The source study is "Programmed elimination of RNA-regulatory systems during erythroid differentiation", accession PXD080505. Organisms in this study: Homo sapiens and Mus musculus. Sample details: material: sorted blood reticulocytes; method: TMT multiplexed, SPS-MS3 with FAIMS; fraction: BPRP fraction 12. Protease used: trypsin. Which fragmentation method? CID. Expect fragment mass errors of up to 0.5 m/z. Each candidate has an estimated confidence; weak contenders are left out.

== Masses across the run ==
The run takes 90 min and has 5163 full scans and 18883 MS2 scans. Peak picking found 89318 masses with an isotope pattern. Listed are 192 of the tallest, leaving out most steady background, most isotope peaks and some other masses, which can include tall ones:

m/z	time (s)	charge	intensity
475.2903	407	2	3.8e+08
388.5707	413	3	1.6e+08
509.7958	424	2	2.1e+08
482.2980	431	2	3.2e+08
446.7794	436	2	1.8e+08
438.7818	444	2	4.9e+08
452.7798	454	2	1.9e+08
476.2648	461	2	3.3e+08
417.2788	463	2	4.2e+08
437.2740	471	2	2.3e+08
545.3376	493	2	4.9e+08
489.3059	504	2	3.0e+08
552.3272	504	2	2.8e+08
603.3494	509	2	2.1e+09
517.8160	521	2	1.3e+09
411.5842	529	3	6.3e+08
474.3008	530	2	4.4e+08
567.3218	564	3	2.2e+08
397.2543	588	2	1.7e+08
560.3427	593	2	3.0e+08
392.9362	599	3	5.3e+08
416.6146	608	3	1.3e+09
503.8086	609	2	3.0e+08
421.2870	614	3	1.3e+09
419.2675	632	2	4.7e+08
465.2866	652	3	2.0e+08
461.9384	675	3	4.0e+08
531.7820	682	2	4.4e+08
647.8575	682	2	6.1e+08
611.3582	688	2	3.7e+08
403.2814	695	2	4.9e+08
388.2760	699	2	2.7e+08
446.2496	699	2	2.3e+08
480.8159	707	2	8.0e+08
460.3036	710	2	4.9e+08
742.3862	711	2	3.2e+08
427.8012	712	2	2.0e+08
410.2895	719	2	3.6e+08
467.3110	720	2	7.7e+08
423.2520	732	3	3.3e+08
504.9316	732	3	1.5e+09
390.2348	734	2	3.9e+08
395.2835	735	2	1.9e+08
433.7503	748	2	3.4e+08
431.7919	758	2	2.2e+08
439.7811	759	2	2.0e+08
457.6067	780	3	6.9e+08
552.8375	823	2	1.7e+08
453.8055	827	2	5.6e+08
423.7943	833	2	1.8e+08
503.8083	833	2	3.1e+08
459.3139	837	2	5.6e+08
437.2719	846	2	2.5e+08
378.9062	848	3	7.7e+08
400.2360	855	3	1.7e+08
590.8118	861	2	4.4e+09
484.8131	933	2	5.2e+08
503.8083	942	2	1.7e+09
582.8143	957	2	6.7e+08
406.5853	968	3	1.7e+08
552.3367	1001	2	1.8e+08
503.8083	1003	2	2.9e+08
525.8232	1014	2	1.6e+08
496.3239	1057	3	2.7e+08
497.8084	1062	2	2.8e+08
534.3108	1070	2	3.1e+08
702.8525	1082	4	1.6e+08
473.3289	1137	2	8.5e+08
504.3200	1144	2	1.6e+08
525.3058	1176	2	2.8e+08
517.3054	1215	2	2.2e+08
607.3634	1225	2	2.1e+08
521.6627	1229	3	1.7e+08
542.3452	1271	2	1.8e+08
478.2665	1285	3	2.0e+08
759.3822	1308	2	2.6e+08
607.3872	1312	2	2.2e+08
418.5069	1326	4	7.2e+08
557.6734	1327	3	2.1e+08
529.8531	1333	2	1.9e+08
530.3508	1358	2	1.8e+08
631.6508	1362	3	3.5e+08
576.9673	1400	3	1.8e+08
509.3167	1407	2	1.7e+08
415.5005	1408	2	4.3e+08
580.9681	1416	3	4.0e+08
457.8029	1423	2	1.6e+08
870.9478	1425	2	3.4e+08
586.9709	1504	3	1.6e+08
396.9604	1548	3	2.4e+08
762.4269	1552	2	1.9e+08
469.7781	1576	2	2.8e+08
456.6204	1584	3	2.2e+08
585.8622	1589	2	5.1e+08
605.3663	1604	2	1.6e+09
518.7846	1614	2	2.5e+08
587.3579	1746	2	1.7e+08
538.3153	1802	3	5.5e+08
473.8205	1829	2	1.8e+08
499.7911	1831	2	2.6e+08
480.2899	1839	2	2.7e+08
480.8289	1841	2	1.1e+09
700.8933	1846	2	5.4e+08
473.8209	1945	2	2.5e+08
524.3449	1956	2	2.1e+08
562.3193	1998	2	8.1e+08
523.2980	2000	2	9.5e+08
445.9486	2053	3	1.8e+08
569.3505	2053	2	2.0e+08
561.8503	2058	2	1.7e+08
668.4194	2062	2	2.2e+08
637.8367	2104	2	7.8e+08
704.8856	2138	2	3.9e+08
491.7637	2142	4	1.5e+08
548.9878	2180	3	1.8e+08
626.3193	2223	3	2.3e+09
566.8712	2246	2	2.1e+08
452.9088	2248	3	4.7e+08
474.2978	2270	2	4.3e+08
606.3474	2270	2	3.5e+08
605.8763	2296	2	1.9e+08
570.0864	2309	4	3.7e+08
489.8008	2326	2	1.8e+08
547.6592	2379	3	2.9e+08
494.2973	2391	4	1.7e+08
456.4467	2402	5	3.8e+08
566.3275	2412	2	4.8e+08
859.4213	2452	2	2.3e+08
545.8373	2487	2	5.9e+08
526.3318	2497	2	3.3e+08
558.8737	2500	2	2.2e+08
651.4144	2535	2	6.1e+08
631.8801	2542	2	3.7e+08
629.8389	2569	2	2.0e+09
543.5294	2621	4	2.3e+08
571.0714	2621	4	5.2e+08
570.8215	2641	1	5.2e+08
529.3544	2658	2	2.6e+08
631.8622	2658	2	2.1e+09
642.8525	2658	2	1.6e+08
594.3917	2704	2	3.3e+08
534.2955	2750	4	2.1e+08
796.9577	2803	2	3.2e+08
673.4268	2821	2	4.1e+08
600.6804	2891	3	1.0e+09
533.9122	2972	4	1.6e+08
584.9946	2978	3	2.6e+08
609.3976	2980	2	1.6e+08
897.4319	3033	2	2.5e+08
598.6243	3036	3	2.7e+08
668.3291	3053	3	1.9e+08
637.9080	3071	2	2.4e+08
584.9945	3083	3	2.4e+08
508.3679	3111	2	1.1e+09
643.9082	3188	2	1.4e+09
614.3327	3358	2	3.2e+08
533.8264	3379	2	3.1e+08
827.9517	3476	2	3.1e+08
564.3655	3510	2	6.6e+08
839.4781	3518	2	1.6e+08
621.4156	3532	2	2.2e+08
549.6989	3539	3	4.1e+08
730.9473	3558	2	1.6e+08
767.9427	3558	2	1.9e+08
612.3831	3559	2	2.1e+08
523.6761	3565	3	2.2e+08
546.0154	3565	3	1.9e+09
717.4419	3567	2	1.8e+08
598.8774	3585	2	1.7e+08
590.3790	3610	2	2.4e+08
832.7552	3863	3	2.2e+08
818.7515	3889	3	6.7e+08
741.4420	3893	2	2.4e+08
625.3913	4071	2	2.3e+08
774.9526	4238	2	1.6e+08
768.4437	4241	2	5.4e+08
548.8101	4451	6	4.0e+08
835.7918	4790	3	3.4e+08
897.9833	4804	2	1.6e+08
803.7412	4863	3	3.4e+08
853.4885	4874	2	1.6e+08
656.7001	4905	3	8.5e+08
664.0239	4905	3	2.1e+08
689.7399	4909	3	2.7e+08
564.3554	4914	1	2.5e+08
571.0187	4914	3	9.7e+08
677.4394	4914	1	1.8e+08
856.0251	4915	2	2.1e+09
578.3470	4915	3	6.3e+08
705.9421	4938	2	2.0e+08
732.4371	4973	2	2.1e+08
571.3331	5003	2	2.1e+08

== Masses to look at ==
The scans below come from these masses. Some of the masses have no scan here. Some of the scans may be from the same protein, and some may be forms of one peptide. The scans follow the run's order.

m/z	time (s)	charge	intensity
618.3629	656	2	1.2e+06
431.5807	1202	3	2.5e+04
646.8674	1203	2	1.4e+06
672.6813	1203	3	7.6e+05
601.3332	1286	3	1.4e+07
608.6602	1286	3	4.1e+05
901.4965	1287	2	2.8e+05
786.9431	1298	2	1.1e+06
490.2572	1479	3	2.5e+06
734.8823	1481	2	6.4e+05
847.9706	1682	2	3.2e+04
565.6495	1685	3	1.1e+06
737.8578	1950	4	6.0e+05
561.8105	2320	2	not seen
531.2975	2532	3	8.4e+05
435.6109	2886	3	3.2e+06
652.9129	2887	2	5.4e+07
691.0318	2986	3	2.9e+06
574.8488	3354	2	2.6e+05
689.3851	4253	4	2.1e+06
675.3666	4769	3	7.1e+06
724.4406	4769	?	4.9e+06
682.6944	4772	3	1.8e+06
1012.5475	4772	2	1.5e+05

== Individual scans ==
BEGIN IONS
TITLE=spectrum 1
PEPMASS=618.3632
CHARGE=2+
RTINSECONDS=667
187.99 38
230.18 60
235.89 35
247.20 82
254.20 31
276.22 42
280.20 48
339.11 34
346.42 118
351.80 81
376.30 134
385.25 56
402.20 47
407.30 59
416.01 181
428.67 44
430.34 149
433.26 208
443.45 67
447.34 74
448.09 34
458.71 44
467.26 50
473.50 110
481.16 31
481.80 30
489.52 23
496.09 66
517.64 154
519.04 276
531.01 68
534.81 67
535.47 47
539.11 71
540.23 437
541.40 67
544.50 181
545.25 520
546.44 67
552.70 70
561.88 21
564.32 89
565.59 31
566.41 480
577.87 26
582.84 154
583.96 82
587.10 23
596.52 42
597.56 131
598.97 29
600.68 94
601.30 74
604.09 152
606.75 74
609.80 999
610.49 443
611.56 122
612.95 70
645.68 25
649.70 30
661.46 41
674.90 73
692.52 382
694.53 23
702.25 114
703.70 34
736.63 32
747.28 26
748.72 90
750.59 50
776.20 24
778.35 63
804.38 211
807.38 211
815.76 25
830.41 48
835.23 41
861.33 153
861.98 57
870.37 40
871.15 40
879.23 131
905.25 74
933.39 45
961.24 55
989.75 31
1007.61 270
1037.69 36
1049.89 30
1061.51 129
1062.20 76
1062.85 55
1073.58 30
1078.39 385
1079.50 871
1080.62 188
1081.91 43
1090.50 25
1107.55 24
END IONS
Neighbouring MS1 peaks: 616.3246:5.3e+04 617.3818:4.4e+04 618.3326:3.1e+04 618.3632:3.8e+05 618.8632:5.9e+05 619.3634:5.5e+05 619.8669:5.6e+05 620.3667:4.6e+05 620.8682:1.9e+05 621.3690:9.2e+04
Proposed peptides: unidentified

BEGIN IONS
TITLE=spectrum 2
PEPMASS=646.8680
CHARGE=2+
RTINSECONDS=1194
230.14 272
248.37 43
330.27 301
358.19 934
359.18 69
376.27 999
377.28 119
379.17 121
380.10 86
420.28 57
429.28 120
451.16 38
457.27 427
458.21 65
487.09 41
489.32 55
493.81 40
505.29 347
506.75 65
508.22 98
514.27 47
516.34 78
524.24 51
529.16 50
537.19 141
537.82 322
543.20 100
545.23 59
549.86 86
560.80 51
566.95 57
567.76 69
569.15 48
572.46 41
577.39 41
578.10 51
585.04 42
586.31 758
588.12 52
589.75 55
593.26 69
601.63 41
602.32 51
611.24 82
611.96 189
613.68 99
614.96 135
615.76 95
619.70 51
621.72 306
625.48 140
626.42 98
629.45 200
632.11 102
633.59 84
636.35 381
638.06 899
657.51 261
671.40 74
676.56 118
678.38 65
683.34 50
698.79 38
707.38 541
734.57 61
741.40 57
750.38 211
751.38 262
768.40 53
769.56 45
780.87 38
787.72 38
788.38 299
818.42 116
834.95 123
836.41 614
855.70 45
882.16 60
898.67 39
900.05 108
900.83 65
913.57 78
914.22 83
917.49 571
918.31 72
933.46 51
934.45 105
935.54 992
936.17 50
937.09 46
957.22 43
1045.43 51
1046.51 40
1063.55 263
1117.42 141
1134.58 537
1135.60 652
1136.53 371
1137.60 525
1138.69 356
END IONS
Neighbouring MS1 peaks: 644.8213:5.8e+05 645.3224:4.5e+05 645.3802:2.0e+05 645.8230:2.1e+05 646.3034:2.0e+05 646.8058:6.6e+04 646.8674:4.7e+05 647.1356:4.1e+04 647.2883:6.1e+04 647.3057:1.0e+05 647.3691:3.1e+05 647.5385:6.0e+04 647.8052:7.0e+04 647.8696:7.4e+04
Proposed peptides:
#1 (tmt)-QVEAMEK(tmt) (secure, 99%)
From: Phosphatidylinositol 4,5-bisphosphate 3-kinase catalytic subunit alpha isoform (Pik3ca, P42337)
Fragment annotation: 376.27 is y1+; 505.29 is y2+; 636.35 is y3+; 707.38 is y4+; 836.41 is y5+; 935.54 is y6+; 358.19 is b1+; 457.27 is b2+; 586.31 is b3+; 788.38 is b5+; 917.49 is b6+; 818.42 is y5-H2O+; 330.27 is a1+; 429.28 is a2+; 638.06 is p-H2O++; 377.28 is y1+ M+1; 458.21 is b2+ M+1; 918.31 is b6+ M+1

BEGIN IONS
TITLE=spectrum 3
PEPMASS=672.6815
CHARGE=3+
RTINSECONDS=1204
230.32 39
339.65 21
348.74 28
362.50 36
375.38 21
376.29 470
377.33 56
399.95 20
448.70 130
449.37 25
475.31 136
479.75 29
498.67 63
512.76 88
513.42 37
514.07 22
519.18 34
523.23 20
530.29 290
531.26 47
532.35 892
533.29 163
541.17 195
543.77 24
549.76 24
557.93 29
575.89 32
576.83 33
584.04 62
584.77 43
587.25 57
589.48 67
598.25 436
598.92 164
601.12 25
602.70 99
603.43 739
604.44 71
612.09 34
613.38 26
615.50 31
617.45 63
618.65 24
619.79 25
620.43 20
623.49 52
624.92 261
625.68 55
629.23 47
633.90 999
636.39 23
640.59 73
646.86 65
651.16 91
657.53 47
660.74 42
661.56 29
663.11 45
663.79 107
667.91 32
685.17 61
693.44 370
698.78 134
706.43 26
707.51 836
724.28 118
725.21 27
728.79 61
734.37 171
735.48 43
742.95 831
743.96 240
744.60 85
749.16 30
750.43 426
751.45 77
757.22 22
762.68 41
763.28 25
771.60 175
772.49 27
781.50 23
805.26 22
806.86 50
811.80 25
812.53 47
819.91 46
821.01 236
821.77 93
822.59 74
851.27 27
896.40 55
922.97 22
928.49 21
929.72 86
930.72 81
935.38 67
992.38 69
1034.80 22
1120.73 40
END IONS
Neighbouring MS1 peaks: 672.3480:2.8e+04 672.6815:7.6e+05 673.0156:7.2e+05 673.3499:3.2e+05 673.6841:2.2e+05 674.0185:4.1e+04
Proposed peptides:
#1 (tmt)-GQDGHGDQGNAFAGVK(tmt) (secure, 99%)
From: Keratinocyte proline-rich protein (KPRP, Q5T749, Homo sapiens) (or a close relative), a common contaminant
Fragment annotation: 376.29 is y1+; 475.31 is y2+; 532.35 is y3+; 603.43 is y4+; 750.43 is y5+; 1120.73 is y9+; 646.86 is y11++; 530.29 is b3+; 587.25 is b4+; 724.28 is b5+; 896.40 is b7+; 448.70 is b7++; 512.76 is b8++; 541.17 is b9++; 598.25 is b10++; 633.90 is b11++; 707.51 is b12++; 742.95 is b13++; 771.60 is b14++; 821.01 is b15++; 624.92 is b11-H2O++; 698.78 is b12-NH3++ or b12-H2O++; 377.33 is y1+ M+1; 531.26 is b3+ M+1; 533.29 is y3+ M+1; 604.44 is y4+ M+1; 725.21 is b5+ M+1; 751.45 is y5+ M+1

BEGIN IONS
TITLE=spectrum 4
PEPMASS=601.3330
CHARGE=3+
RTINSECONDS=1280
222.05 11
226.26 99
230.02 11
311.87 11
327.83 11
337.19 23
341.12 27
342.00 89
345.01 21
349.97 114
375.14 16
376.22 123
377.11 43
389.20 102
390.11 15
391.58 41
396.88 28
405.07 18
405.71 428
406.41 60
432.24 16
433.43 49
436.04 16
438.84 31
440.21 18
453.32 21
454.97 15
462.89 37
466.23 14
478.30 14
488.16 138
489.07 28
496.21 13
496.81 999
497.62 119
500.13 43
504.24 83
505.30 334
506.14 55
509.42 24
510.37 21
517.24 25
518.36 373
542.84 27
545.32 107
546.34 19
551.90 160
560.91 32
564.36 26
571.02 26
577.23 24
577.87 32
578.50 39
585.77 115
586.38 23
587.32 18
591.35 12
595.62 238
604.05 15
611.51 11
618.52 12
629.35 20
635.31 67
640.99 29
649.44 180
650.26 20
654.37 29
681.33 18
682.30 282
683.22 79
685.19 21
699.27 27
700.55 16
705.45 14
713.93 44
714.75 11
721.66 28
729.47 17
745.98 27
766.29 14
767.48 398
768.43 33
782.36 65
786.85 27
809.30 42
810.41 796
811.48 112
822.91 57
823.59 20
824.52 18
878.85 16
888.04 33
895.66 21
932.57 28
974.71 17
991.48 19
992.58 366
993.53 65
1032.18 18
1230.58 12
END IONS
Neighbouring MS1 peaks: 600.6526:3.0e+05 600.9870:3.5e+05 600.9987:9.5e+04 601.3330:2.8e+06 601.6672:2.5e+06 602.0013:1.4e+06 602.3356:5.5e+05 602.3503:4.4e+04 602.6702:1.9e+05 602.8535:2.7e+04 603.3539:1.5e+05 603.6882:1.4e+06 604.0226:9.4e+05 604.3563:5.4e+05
Proposed peptides:
#1 (tmt)-DSLHQPQYVEK(tmt) (secure, 99%)
From: Ubiquitin carboxyl-terminal hydrolase 9X (Usp9x, P70398) (or a close relative)
Fragment annotation: 376.22 is y1+; 505.30 is y2+; 767.48 is y4+; 992.58 is y6+; 496.81 is y6++; 560.91 is y7++; 545.32 is b3+; 682.30 is b4+; 342.00 is b4++; 810.41 is b5+; 405.71 is b5++; 518.36 is b7++; 649.44 is b9++; 713.93 is b10++; 586.38 is y3-H2O+; 551.90 is y7-H2O++; 517.24 is a3+; 654.37 is a4+; 595.62 is p-H2O+++; 377.11 is y1+ M+1; 506.14 is y2+ M+1; 546.34 is b3+ M+1; 683.22 is b4+ M+1; 768.43 is y4+ M+1; 811.48 is b5+ M+1; 993.53 is y6+ M+1

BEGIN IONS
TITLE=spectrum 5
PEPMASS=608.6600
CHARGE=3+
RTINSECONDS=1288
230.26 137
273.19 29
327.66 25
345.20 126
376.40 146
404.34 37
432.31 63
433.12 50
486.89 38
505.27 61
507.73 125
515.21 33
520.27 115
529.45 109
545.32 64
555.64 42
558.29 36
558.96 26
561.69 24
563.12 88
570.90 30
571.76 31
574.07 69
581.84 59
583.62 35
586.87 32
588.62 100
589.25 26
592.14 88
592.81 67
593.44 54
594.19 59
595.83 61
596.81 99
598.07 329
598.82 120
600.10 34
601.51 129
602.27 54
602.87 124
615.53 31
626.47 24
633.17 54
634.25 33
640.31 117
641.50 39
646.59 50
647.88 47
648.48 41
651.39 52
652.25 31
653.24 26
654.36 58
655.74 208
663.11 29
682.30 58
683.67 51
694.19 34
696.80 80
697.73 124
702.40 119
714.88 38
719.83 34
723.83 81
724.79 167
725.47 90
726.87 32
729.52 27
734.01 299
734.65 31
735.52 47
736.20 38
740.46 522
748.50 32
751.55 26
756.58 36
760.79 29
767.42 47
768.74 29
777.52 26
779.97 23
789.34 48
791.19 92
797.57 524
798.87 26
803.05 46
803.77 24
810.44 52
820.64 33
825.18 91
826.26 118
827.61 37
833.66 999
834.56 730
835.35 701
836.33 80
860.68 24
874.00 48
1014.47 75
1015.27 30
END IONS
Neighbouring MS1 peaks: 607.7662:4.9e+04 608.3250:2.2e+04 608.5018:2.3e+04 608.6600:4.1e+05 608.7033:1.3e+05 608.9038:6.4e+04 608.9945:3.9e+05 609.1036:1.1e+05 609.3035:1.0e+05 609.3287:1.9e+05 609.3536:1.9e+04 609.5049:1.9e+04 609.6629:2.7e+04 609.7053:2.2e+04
Relative to scan 4, this peptide measures about 21.98 Da heavier. Shared peaks include scan 4's b3+, b4+, b5+ and y1+. Shifted by that mass, divided by the ion's charge: scan 4's b10++ to 724.79, y4+ to 789.34, y6+ to 1014.47, y6++ to 507.73.
Proposed peptides:
#1 (tmt)-DSLHQPQYVEK(tmt), carrying a sodium ion in place of a proton (+21.982 Da) at an undetermined site (probable, 90%)
From: Ubiquitin carboxyl-terminal hydrolase 9X (Usp9x, P70398) (or a close relative)
Fragment annotation: 376.40 is y1+; 626.47 is y3+; 789.34 is y4+; 1014.47 is y6+; 507.73 is y6++; 696.80 is y9++; 740.46 is y10++; 345.20 is b1+; 432.31 is b2+; 545.32 is b3+; 682.30 is b4+; 810.44 is b5+; 724.79 is b10++; 640.31 is y8++ or b9-H2O++; 602.87 is p-H2O+++; 1015.27 is y6+ M+1

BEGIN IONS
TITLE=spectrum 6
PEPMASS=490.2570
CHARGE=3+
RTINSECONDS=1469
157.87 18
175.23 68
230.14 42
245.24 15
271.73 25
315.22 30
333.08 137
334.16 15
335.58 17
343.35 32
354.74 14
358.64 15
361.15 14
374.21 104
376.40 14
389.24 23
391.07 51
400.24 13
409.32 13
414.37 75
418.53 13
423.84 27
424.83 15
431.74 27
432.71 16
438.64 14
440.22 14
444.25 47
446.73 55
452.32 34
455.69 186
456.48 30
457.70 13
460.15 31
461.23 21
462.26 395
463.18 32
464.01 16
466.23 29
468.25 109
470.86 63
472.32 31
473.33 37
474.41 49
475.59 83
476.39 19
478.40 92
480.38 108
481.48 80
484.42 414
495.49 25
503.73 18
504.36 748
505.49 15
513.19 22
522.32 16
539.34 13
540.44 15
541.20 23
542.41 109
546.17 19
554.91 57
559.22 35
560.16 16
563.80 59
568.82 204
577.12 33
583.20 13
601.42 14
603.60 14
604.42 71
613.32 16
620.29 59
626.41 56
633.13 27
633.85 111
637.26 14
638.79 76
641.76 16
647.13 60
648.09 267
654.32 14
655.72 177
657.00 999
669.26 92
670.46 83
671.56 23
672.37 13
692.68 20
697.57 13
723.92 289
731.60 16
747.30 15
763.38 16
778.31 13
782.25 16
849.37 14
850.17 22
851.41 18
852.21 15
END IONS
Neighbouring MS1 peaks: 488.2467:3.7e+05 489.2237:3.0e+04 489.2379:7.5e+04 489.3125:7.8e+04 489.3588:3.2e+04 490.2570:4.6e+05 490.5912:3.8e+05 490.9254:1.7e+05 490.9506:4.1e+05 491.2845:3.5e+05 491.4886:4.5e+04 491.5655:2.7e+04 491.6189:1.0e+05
Proposed peptides:
#1 (tmt)-LAQQISDEASR + a sodium ion in place of a proton (+21.982 Da) (site open) (probable, 90%)
From: Ubiquitin carboxyl-terminal hydrolase 9X (Usp9x, P70398)
Fragment annotation: 175.23 is y1+; 462.26 is y4+; 563.80 is y10++; 343.35 is b1+; 414.37 is b2+; 542.41 is b3+; 504.36 is b7++; 568.82 is b8++; 604.42 is b9++; 648.09 is b10++; 444.25 is y4-H2O+; 669.26 is y6-NH3+; 484.42 is p-H2O+++; 463.18 is y4+ M+1

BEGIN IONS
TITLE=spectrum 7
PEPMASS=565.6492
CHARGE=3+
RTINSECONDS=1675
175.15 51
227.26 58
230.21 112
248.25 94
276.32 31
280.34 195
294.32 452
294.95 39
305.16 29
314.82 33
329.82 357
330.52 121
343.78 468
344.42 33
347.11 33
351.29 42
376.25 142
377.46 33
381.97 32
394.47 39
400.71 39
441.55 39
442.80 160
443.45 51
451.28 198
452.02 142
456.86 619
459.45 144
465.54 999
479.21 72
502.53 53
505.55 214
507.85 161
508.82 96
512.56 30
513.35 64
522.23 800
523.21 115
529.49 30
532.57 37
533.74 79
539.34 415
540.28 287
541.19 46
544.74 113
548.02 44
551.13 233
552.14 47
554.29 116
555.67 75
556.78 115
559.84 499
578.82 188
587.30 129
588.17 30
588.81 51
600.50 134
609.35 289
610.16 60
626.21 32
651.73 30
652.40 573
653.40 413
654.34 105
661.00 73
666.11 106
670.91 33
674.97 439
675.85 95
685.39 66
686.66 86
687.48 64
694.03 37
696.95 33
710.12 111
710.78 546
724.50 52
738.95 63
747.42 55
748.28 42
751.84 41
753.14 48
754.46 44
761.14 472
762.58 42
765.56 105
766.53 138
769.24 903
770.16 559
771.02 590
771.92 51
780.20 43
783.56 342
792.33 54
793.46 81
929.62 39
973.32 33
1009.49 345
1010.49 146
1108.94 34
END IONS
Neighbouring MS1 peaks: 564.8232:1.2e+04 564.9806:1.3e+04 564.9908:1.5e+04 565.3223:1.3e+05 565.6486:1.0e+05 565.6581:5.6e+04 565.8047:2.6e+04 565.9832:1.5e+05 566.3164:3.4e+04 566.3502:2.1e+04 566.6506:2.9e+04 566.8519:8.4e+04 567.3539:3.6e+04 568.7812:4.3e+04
Proposed peptides:
#1 (tmt)-K(tmt)VPEMSSMATR (secure, 99%)
From: Inositol hexakisphosphate and diphosphoinositol-pentakisphosphate kinase 2 (Ppip5k2, Q6ZQB6)
Fragment annotation: 175.15 is y1+; 276.32 is y2+; 347.11 is y3+; 652.40 is y6+; 1009.49 is y9+; 505.55 is y9++; 587.30 is b1+; 294.32 is b1++; 686.66 is b2+; 343.78 is b2++; 783.56 is b3+; 522.23 is b5++; 609.35 is b7++; 674.97 is b8++; 710.78 is b9++; 761.14 is b10++; 765.56 is b3-H2O+; 600.50 is b7-H2O++; 666.11 is b8-H2O++; 456.86 is y8++ or b4++; 766.53 is b3-NH3+ or y7-NH3+; 559.84 is p-H2O+++; 588.17 is b1+ M+1; 1010.49 is y9+ M+1

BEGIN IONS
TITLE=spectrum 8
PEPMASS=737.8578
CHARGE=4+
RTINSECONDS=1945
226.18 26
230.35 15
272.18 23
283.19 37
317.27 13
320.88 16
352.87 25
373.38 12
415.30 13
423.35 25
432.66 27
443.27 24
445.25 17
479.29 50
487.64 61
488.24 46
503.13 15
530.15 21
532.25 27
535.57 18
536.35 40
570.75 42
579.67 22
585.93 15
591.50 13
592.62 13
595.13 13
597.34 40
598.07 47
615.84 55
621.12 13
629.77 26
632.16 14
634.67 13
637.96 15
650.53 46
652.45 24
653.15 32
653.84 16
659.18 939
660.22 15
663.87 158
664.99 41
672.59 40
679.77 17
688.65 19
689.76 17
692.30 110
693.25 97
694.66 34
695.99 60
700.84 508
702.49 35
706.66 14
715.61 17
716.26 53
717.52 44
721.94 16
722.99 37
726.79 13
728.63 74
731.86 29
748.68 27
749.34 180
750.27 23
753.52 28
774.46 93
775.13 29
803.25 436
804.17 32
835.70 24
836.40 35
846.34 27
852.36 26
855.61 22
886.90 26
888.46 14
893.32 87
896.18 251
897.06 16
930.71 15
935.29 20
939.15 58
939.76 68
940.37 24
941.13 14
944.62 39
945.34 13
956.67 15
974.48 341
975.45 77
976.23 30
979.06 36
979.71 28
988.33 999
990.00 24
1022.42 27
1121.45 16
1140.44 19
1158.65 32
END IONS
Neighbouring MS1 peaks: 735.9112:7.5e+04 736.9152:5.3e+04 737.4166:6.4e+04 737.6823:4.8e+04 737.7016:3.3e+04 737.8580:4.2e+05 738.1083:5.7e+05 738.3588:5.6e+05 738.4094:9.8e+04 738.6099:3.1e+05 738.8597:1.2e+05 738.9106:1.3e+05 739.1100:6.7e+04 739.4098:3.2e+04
Proposed peptides:
#1 (tmt)-SQSC(cam)GPQPSWGASC(cam)PELRPHVEPR (secure, 99%)
From: Keratinocyte proline-rich protein (KPRP, Q5T749, Homo sapiens) (or a close relative), a common contaminant
Fragment annotation: 272.18 is y2+; 774.46 is y13++; 803.25 is y14++; 896.18 is y15++; 988.33 is y17++; 659.18 is y17+++; 532.25 is b3+; 692.30 is b4+; 749.34 is b5+; 846.34 is b6+; 974.48 is b7+; 1158.65 is b9+; 893.32 is b22+++; 750.27 is b5+ M+1; 975.45 is b7+ M+1

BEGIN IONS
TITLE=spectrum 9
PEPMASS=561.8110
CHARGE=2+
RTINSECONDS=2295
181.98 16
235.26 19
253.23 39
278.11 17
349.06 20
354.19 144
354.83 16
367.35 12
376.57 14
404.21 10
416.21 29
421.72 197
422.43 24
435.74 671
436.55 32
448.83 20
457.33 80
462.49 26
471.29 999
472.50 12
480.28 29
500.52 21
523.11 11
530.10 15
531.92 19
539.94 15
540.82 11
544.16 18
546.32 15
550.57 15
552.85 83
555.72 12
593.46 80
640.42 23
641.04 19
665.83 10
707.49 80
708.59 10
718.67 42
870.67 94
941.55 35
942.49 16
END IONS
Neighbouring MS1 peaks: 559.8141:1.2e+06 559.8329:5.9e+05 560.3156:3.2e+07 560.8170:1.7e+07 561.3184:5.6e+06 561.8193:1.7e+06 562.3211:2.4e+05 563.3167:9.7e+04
Proposed peptides:
#1 (tmt)-HLLNYAY (secure, 99%)
From: Ubiquitin carboxyl-terminal hydrolase 9X (Usp9x, P70398) (or a close relative)
Fragment annotation: 253.23 is y2+; 416.21 is y3+; 480.28 is b2+; 593.46 is b3+; 707.49 is b4+; 354.19 is b4++; 870.67 is b5+; 435.74 is b5++; 941.55 is b6+; 471.29 is b6++; 552.85 is p-H2O++; 708.59 is b4+ M+1; 942.49 is b6+ M+1

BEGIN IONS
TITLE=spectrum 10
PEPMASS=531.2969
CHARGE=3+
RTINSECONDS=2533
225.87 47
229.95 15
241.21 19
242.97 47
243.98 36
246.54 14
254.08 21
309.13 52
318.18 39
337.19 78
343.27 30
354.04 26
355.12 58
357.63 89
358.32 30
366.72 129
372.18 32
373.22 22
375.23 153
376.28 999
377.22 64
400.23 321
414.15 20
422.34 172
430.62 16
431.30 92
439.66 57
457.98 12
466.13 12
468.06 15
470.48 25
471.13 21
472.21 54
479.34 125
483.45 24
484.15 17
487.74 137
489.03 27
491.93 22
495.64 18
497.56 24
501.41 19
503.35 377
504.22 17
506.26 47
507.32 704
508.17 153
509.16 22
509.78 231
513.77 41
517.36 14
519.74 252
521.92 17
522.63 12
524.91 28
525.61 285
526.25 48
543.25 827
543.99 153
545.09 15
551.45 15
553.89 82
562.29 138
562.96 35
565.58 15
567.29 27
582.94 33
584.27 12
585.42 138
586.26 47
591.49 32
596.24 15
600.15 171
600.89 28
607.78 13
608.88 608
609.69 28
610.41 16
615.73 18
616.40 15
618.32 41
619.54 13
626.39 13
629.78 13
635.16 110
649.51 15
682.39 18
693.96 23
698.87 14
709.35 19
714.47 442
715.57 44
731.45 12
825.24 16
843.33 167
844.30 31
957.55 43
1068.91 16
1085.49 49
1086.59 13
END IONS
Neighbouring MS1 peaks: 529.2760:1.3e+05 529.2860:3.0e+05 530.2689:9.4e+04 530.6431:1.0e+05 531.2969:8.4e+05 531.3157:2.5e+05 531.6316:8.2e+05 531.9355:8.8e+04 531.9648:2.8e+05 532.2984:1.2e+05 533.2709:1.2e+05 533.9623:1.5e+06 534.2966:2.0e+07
Proposed peptides:
#1 (tmt)-LELEENQMK(tmt) (secure, 99%)
From: ATP-binding cassette sub-family F member 2 (Abcf2, Q99LE6)
Fragment annotation: 376.28 is y1+; 507.32 is y2+; 318.18 is y3++; 375.23 is y4++; 439.66 is y5++; 343.27 is b1+; 472.21 is b2+; 585.42 is b3+; 714.47 is b4+; 357.63 is b4++; 843.33 is b5+; 422.34 is b5++; 957.55 is b6+; 479.34 is b6++; 1085.49 is b7+; 543.25 is b7++; 608.88 is b8++; 618.32 is y3-NH3+; 525.61 is p-H2O+++; 377.22 is y1+ M+1; 508.17 is y2+ M+1; 586.26 is b3+ M+1; 715.57 is b4+ M+1; 844.30 is b5+ M+1; 1086.59 is b7+ M+1

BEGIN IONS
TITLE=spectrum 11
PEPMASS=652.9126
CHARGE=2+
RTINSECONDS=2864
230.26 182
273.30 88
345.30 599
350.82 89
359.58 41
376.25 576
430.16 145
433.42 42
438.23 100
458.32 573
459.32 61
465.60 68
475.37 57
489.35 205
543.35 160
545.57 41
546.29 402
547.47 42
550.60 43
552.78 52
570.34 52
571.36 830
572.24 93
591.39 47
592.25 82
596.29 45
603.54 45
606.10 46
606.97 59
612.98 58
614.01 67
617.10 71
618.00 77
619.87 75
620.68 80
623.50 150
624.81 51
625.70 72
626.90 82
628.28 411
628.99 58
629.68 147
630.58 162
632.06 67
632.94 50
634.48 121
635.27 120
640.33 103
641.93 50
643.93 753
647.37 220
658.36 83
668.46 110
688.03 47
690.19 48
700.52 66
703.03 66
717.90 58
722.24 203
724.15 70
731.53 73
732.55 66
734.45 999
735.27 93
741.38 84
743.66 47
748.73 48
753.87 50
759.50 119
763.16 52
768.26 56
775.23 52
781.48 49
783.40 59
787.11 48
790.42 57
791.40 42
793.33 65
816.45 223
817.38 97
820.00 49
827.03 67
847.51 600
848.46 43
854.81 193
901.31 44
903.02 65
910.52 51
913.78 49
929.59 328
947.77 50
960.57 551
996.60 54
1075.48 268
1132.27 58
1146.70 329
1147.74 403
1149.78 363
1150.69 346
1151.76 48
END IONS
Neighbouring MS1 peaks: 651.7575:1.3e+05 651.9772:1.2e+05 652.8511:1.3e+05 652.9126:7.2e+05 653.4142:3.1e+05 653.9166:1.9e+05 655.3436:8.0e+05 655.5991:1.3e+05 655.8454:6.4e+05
Proposed peptides:
#1 (tmt)-DLISTGIK(tmt) (secure, 99%)
From: Alpha-hemoglobin-stabilizing protein (Ahsp, Q9CY02)
Fragment annotation: 376.25 is y1+; 489.35 is y2+; 546.29 is y3+; 647.37 is y4+; 734.45 is y5+; 847.51 is y6+; 960.57 is y7+; 345.30 is b1+; 458.32 is b2+; 571.36 is b3+; 658.36 is b4+; 759.50 is b5+; 816.45 is b6+; 929.59 is b7+; 640.33 is b4-H2O+; 741.38 is b5-H2O+; 430.16 is a2+; 543.35 is a3+; 643.93 is p-H2O++; 459.32 is b2+ M+1; 547.47 is y3+ M+1; 572.24 is b3+ M+1; 735.27 is y5+ M+1; 817.38 is b6+ M+1; 848.46 is y6+ M+1

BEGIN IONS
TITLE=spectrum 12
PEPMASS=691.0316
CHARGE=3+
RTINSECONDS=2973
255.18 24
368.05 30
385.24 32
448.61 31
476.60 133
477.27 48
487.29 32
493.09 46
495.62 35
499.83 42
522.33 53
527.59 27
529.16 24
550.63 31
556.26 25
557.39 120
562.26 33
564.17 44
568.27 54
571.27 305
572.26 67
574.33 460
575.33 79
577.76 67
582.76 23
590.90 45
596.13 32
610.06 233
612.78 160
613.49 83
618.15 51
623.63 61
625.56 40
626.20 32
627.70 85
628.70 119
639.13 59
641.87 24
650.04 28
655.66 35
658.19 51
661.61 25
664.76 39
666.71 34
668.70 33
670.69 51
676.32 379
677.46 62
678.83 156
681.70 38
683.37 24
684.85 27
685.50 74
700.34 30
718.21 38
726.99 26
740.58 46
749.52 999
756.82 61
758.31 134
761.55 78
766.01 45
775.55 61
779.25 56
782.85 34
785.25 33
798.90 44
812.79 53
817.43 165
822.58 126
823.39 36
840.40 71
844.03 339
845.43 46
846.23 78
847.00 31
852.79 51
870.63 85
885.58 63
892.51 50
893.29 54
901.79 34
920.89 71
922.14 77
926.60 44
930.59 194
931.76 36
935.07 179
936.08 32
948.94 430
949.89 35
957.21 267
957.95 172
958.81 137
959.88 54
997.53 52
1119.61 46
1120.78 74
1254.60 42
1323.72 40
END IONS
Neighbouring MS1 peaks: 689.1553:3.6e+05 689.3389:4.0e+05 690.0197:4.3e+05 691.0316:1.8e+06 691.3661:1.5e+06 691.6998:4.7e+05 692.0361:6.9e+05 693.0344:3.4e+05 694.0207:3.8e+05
Proposed peptides:
#1 (tmt)-AASDIAMTELPPTHPIR + a sodium ion in place of a proton (+21.982 Da) (site open) (probable, 90%)
From: 14-3-3 protein epsilon (Ywhae, P62259)
Fragment annotation: 385.24 is y3+; 522.33 is y4+; 817.43 is y7+; 930.59 is y8+; 749.52 is y13++; 574.33 is b4+; 758.31 is b6+; 571.27 is b9++; 1254.60 is b10+; 627.70 is b10++; 676.32 is b11++; 844.03 is b14++; 948.94 is b16++; 575.33 is b4+ M+1; 931.76 is y8+ M+1

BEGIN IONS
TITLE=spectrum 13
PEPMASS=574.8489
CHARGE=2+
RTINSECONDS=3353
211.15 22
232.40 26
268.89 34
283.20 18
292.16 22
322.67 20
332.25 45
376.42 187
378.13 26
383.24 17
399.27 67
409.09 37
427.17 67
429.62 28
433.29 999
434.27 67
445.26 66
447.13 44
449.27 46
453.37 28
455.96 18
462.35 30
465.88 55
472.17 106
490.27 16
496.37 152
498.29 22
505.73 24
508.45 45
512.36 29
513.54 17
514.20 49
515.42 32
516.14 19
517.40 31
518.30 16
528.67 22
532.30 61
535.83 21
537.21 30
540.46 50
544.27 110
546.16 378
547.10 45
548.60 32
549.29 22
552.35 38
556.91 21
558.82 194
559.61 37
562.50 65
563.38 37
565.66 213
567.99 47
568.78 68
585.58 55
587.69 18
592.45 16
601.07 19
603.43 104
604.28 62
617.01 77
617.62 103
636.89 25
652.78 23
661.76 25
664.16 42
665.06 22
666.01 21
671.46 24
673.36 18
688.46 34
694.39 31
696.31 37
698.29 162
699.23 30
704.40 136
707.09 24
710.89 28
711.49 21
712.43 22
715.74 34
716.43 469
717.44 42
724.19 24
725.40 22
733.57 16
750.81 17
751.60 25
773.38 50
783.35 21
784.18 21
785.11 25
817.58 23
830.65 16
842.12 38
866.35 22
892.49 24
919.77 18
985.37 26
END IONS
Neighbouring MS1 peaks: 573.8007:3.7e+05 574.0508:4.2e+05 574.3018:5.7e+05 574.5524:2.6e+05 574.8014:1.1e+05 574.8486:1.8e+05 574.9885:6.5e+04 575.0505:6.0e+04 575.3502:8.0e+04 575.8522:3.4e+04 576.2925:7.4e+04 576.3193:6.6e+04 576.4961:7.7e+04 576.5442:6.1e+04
Proposed peptides:
#1 SMLLSAIGK(tmt) (secure, 99%)
From: ATP-binding cassette sub-family F member 2 (Abcf2, Q99LE6)
Fragment annotation: 376.42 is y1+; 433.29 is y2+; 546.16 is y3+; 617.62 is y4+; 704.40 is y5+; 817.58 is y6+; 332.25 is b3+; 445.26 is b4+; 532.30 is b5+; 603.43 is b6+; 716.43 is b7+; 773.38 is b8+; 427.17 is b4-H2O+; 514.20 is b5-H2O+; 698.29 is b7-H2O+; 565.66 is p-H2O++; 434.27 is y2+ M+1; 547.10 is y3+ M+1; 699.23 is b7-H2O+ M+1; 717.44 is b7+ M+1

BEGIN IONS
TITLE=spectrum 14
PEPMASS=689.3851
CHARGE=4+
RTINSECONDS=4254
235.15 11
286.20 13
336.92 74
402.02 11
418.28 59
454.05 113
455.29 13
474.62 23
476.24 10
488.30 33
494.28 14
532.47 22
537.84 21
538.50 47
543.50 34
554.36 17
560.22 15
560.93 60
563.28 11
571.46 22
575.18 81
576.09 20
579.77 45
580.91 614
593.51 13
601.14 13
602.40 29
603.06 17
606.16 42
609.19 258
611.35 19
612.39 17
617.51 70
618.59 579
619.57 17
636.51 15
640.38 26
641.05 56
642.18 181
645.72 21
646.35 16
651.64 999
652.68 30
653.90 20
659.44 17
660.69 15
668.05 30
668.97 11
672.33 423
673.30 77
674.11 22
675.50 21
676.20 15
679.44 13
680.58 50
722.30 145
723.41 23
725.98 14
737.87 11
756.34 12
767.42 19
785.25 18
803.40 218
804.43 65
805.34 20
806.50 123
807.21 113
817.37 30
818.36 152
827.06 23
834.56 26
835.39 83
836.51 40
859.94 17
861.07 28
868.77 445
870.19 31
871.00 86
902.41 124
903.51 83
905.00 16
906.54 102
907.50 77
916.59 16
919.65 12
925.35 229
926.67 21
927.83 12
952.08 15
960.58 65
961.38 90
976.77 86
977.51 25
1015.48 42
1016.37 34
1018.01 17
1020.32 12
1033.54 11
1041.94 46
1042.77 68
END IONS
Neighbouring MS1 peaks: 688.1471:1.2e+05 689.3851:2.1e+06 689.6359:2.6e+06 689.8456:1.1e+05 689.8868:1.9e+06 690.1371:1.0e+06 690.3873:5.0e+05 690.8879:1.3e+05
Proposed peptides:
#1 (tmt)-YISEIAITTRPHQIVMPSAIER (secure, 99%)
From: Ubiquitin carboxyl-terminal hydrolase 9X (Usp9x, P70398)
Fragment annotation: 575.18 is y5+; 672.33 is y6+; 803.40 is y7+; 902.41 is y8+; 1015.48 is y9+; 868.77 is y15++; 925.35 is y16++; 960.58 is y17++; 722.30 is b4+; 835.39 is b5+; 906.54 is b6+; 806.50 is b12++; 580.91 is b13+++; 618.59 is b14+++; 976.77 is b15++; 651.64 is b15+++; 817.37 is b5-H2O+; 818.36 is y14++ or b5-NH3+; 576.09 is y5+ M+1; 673.30 is y6+ M+1; 723.41 is b4+ M+1; 804.43 is y7+ M+1; 836.51 is b5+ M+1; 903.51 is y8+ M+1; 1016.37 is y9+ M+1

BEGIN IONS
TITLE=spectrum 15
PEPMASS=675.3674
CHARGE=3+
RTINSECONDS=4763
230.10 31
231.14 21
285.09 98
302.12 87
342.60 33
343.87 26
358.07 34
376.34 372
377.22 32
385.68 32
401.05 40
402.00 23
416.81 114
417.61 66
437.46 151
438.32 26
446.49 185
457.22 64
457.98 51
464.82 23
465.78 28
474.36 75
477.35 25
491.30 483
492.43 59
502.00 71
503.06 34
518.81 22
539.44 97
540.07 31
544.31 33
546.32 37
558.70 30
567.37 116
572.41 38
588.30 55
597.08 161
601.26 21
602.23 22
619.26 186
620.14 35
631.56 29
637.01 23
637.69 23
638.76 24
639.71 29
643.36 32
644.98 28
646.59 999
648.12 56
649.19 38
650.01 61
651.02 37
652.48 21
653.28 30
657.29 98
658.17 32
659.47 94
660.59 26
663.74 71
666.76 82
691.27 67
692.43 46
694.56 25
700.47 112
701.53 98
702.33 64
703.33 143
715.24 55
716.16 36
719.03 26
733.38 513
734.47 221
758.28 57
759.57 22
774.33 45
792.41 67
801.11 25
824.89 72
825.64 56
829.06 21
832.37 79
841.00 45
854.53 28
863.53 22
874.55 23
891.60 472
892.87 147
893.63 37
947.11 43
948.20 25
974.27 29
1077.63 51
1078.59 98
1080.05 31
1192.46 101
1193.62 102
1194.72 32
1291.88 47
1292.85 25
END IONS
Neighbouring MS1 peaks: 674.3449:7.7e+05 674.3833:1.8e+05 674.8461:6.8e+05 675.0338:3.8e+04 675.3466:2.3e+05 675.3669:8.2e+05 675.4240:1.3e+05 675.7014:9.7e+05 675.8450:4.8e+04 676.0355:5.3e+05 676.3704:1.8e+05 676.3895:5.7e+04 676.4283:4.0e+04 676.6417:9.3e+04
Proposed peptides:
#1 (tmt)-NISFTVWDVGGQDK(tmt) (secure, 99%)
From: ADP-ribosylation factor 1 (Arf1, P84078) (or a close relative)
Fragment annotation: 376.34 is y1+; 491.30 is y2+; 619.26 is y3+; 733.38 is y5+; 416.81 is y6++; 567.37 is y8++; 841.00 is y13++; 457.22 is b2+; 544.31 is b3+; 691.27 is b4+; 792.41 is b5+; 891.60 is b6+; 446.49 is b6++; 1077.63 is b7+; 539.44 is b7++; 1192.46 is b8+; 597.08 is b8++; 646.59 is b9++; 703.33 is b11++; 377.22 is y1+ M+1; 492.43 is y2+ M+1; 620.14 is y3+ M+1; 734.47 is y5+ M+1

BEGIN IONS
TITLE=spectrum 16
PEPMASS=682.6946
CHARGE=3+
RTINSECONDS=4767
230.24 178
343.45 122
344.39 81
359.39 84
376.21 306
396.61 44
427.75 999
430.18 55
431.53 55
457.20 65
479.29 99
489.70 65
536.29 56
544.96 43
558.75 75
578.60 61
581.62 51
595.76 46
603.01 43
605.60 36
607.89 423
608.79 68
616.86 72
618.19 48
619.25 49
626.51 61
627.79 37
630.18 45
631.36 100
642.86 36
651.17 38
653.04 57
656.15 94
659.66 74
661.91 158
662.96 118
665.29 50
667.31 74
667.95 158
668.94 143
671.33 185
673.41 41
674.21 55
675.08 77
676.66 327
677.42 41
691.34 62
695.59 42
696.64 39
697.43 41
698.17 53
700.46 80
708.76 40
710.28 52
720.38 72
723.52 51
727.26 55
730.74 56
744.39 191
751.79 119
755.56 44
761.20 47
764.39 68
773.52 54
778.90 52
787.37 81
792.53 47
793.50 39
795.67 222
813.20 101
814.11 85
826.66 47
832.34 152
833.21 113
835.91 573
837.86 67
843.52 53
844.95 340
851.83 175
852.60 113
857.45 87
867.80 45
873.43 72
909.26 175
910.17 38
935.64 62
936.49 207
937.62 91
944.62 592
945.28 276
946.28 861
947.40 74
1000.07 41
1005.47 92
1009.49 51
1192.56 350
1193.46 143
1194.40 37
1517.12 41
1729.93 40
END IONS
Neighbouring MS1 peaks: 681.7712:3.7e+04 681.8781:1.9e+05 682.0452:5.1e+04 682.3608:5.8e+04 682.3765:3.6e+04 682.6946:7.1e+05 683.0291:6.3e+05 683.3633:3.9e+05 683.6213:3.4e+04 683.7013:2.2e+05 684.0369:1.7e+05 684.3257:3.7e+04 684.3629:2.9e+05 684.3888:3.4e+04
Relative to scan 15, the neutral mass is about 21.98 Da heavier. Shared peaks include that scan's b2+, b4+, b5+, b8+ and y1+. Shifted by that mass, divided by the ion's charge: scan 15's y5+ to 755.56, y6++ to 427.75, y13++ to 851.83.
Proposed peptides:
#1 (tmt)-NISFTVWDVGGQDK(tmt) and a sodium ion in place of a proton (+21.982 Da), position not fixed by the fragments (probable, 90%)
From: ADP-ribosylation factor 1 (Arf1, P84078) (or a close relative)
Fragment annotation: 376.21 is y1+; 755.56 is y5+; 427.75 is y6++; 627.79 is y9++; 751.79 is y11++; 795.67 is y12++; 851.83 is y13++; 457.20 is b2+; 691.34 is b4+; 792.53 is b5+; 1192.56 is b8+; 675.08 is b10++; 835.91 is b13++; 359.39 is y1-NH3+; 673.41 is b4-H2O+; 873.43 is b6-H2O+; 676.66 is p-H2O+++; 1193.46 is b8+ M+1

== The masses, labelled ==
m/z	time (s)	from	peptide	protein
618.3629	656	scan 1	not assigned	-
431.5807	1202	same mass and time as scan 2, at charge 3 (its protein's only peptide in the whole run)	(tmt)-QVEAMEK(tmt)	Pik3ca (rests on one peptide)
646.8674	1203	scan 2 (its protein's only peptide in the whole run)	(tmt)-QVEAMEK(tmt)	Pik3ca (rests on one peptide)
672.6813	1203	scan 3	(tmt)-GQDGHGDQGNAFAGVK(tmt)	KPRP of Homo sapiens (or a close relative), a contaminant
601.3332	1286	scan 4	(tmt)-DSLHQPQYVEK(tmt)	Usp9x (or a close relative)
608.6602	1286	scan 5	(tmt)-DSLHQPQYVEK(tmt), carrying a sodium ion in place of a proton (+21.982 Da) at an undetermined site	Usp9x (or a close relative)
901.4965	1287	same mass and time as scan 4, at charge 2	(tmt)-DSLHQPQYVEK(tmt)	Usp9x (or a close relative)
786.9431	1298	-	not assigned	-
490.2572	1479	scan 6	(tmt)-LAQQISDEASR with a sodium ion in place of a proton (+21.982 Da); the site is not settled	Usp9x
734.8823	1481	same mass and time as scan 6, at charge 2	(tmt)-LAQQISDEASR with a sodium ion in place of a proton (+21.982 Da); the site is not settled	Usp9x
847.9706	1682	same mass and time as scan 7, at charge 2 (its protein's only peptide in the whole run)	(tmt)-K(tmt)VPEMSSMATR	Ppip5k2 (rests on one peptide)
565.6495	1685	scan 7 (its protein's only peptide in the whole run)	(tmt)-K(tmt)VPEMSSMATR	Ppip5k2 (rests on one peptide)
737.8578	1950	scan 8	(tmt)-SQSC(cam)GPQPSWGASC(cam)PELRPHVEPR	KPRP of Homo sapiens (or a close relative), a contaminant
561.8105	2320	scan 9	(tmt)-HLLNYAY	Usp9x (or a close relative)
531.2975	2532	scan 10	(tmt)-LELEENQMK(tmt)	Abcf2
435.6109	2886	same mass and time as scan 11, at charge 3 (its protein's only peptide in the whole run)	(tmt)-DLISTGIK(tmt)	Ahsp (rests on one peptide)
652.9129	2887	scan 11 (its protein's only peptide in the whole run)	(tmt)-DLISTGIK(tmt)	Ahsp (rests on one peptide)
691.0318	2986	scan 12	(tmt)-AASDIAMTELPPTHPIR with a sodium ion in place of a proton (+21.982 Da); the site is not settled	Ywhae
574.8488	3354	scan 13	SMLLSAIGK(tmt)	Abcf2
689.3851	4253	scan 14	(tmt)-YISEIAITTRPHQIVMPSAIER	Usp9x
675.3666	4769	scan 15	(tmt)-NISFTVWDVGGQDK(tmt)	Arf1 (or a close relative)
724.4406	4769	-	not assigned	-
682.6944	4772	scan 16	(tmt)-NISFTVWDVGGQDK(tmt), carrying a sodium ion in place of a proton (+21.982 Da) at an undetermined site	Arf1 (or a close relative)
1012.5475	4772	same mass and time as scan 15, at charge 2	(tmt)-NISFTVWDVGGQDK(tmt)	Arf1 (or a close relative)

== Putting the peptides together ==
- Scans 3 and 8: 2 peptides of Keratinocyte proline-rich protein (KPRP, Q5T749, Homo sapiens), a common contaminant. These scans cover residues 354-377 and 556-571 of its 579 residues.
- Scans 4, 5, 6, 9 and 14: 4 peptides of Ubiquitin carboxyl-terminal hydrolase 9X (Usp9x, P70398). These scans cover residues 402-412, 1221-1231, 1381-1387 and 1968-1989 of its 2559 residues. 2 of the peptides could also come from a close relative.
- Scans 10 and 13: 2 peptides of ATP-binding cassette sub-family F member 2 (Abcf2, Q99LE6). These scans cover residues 130-138 and 323-331 of its 628 residues.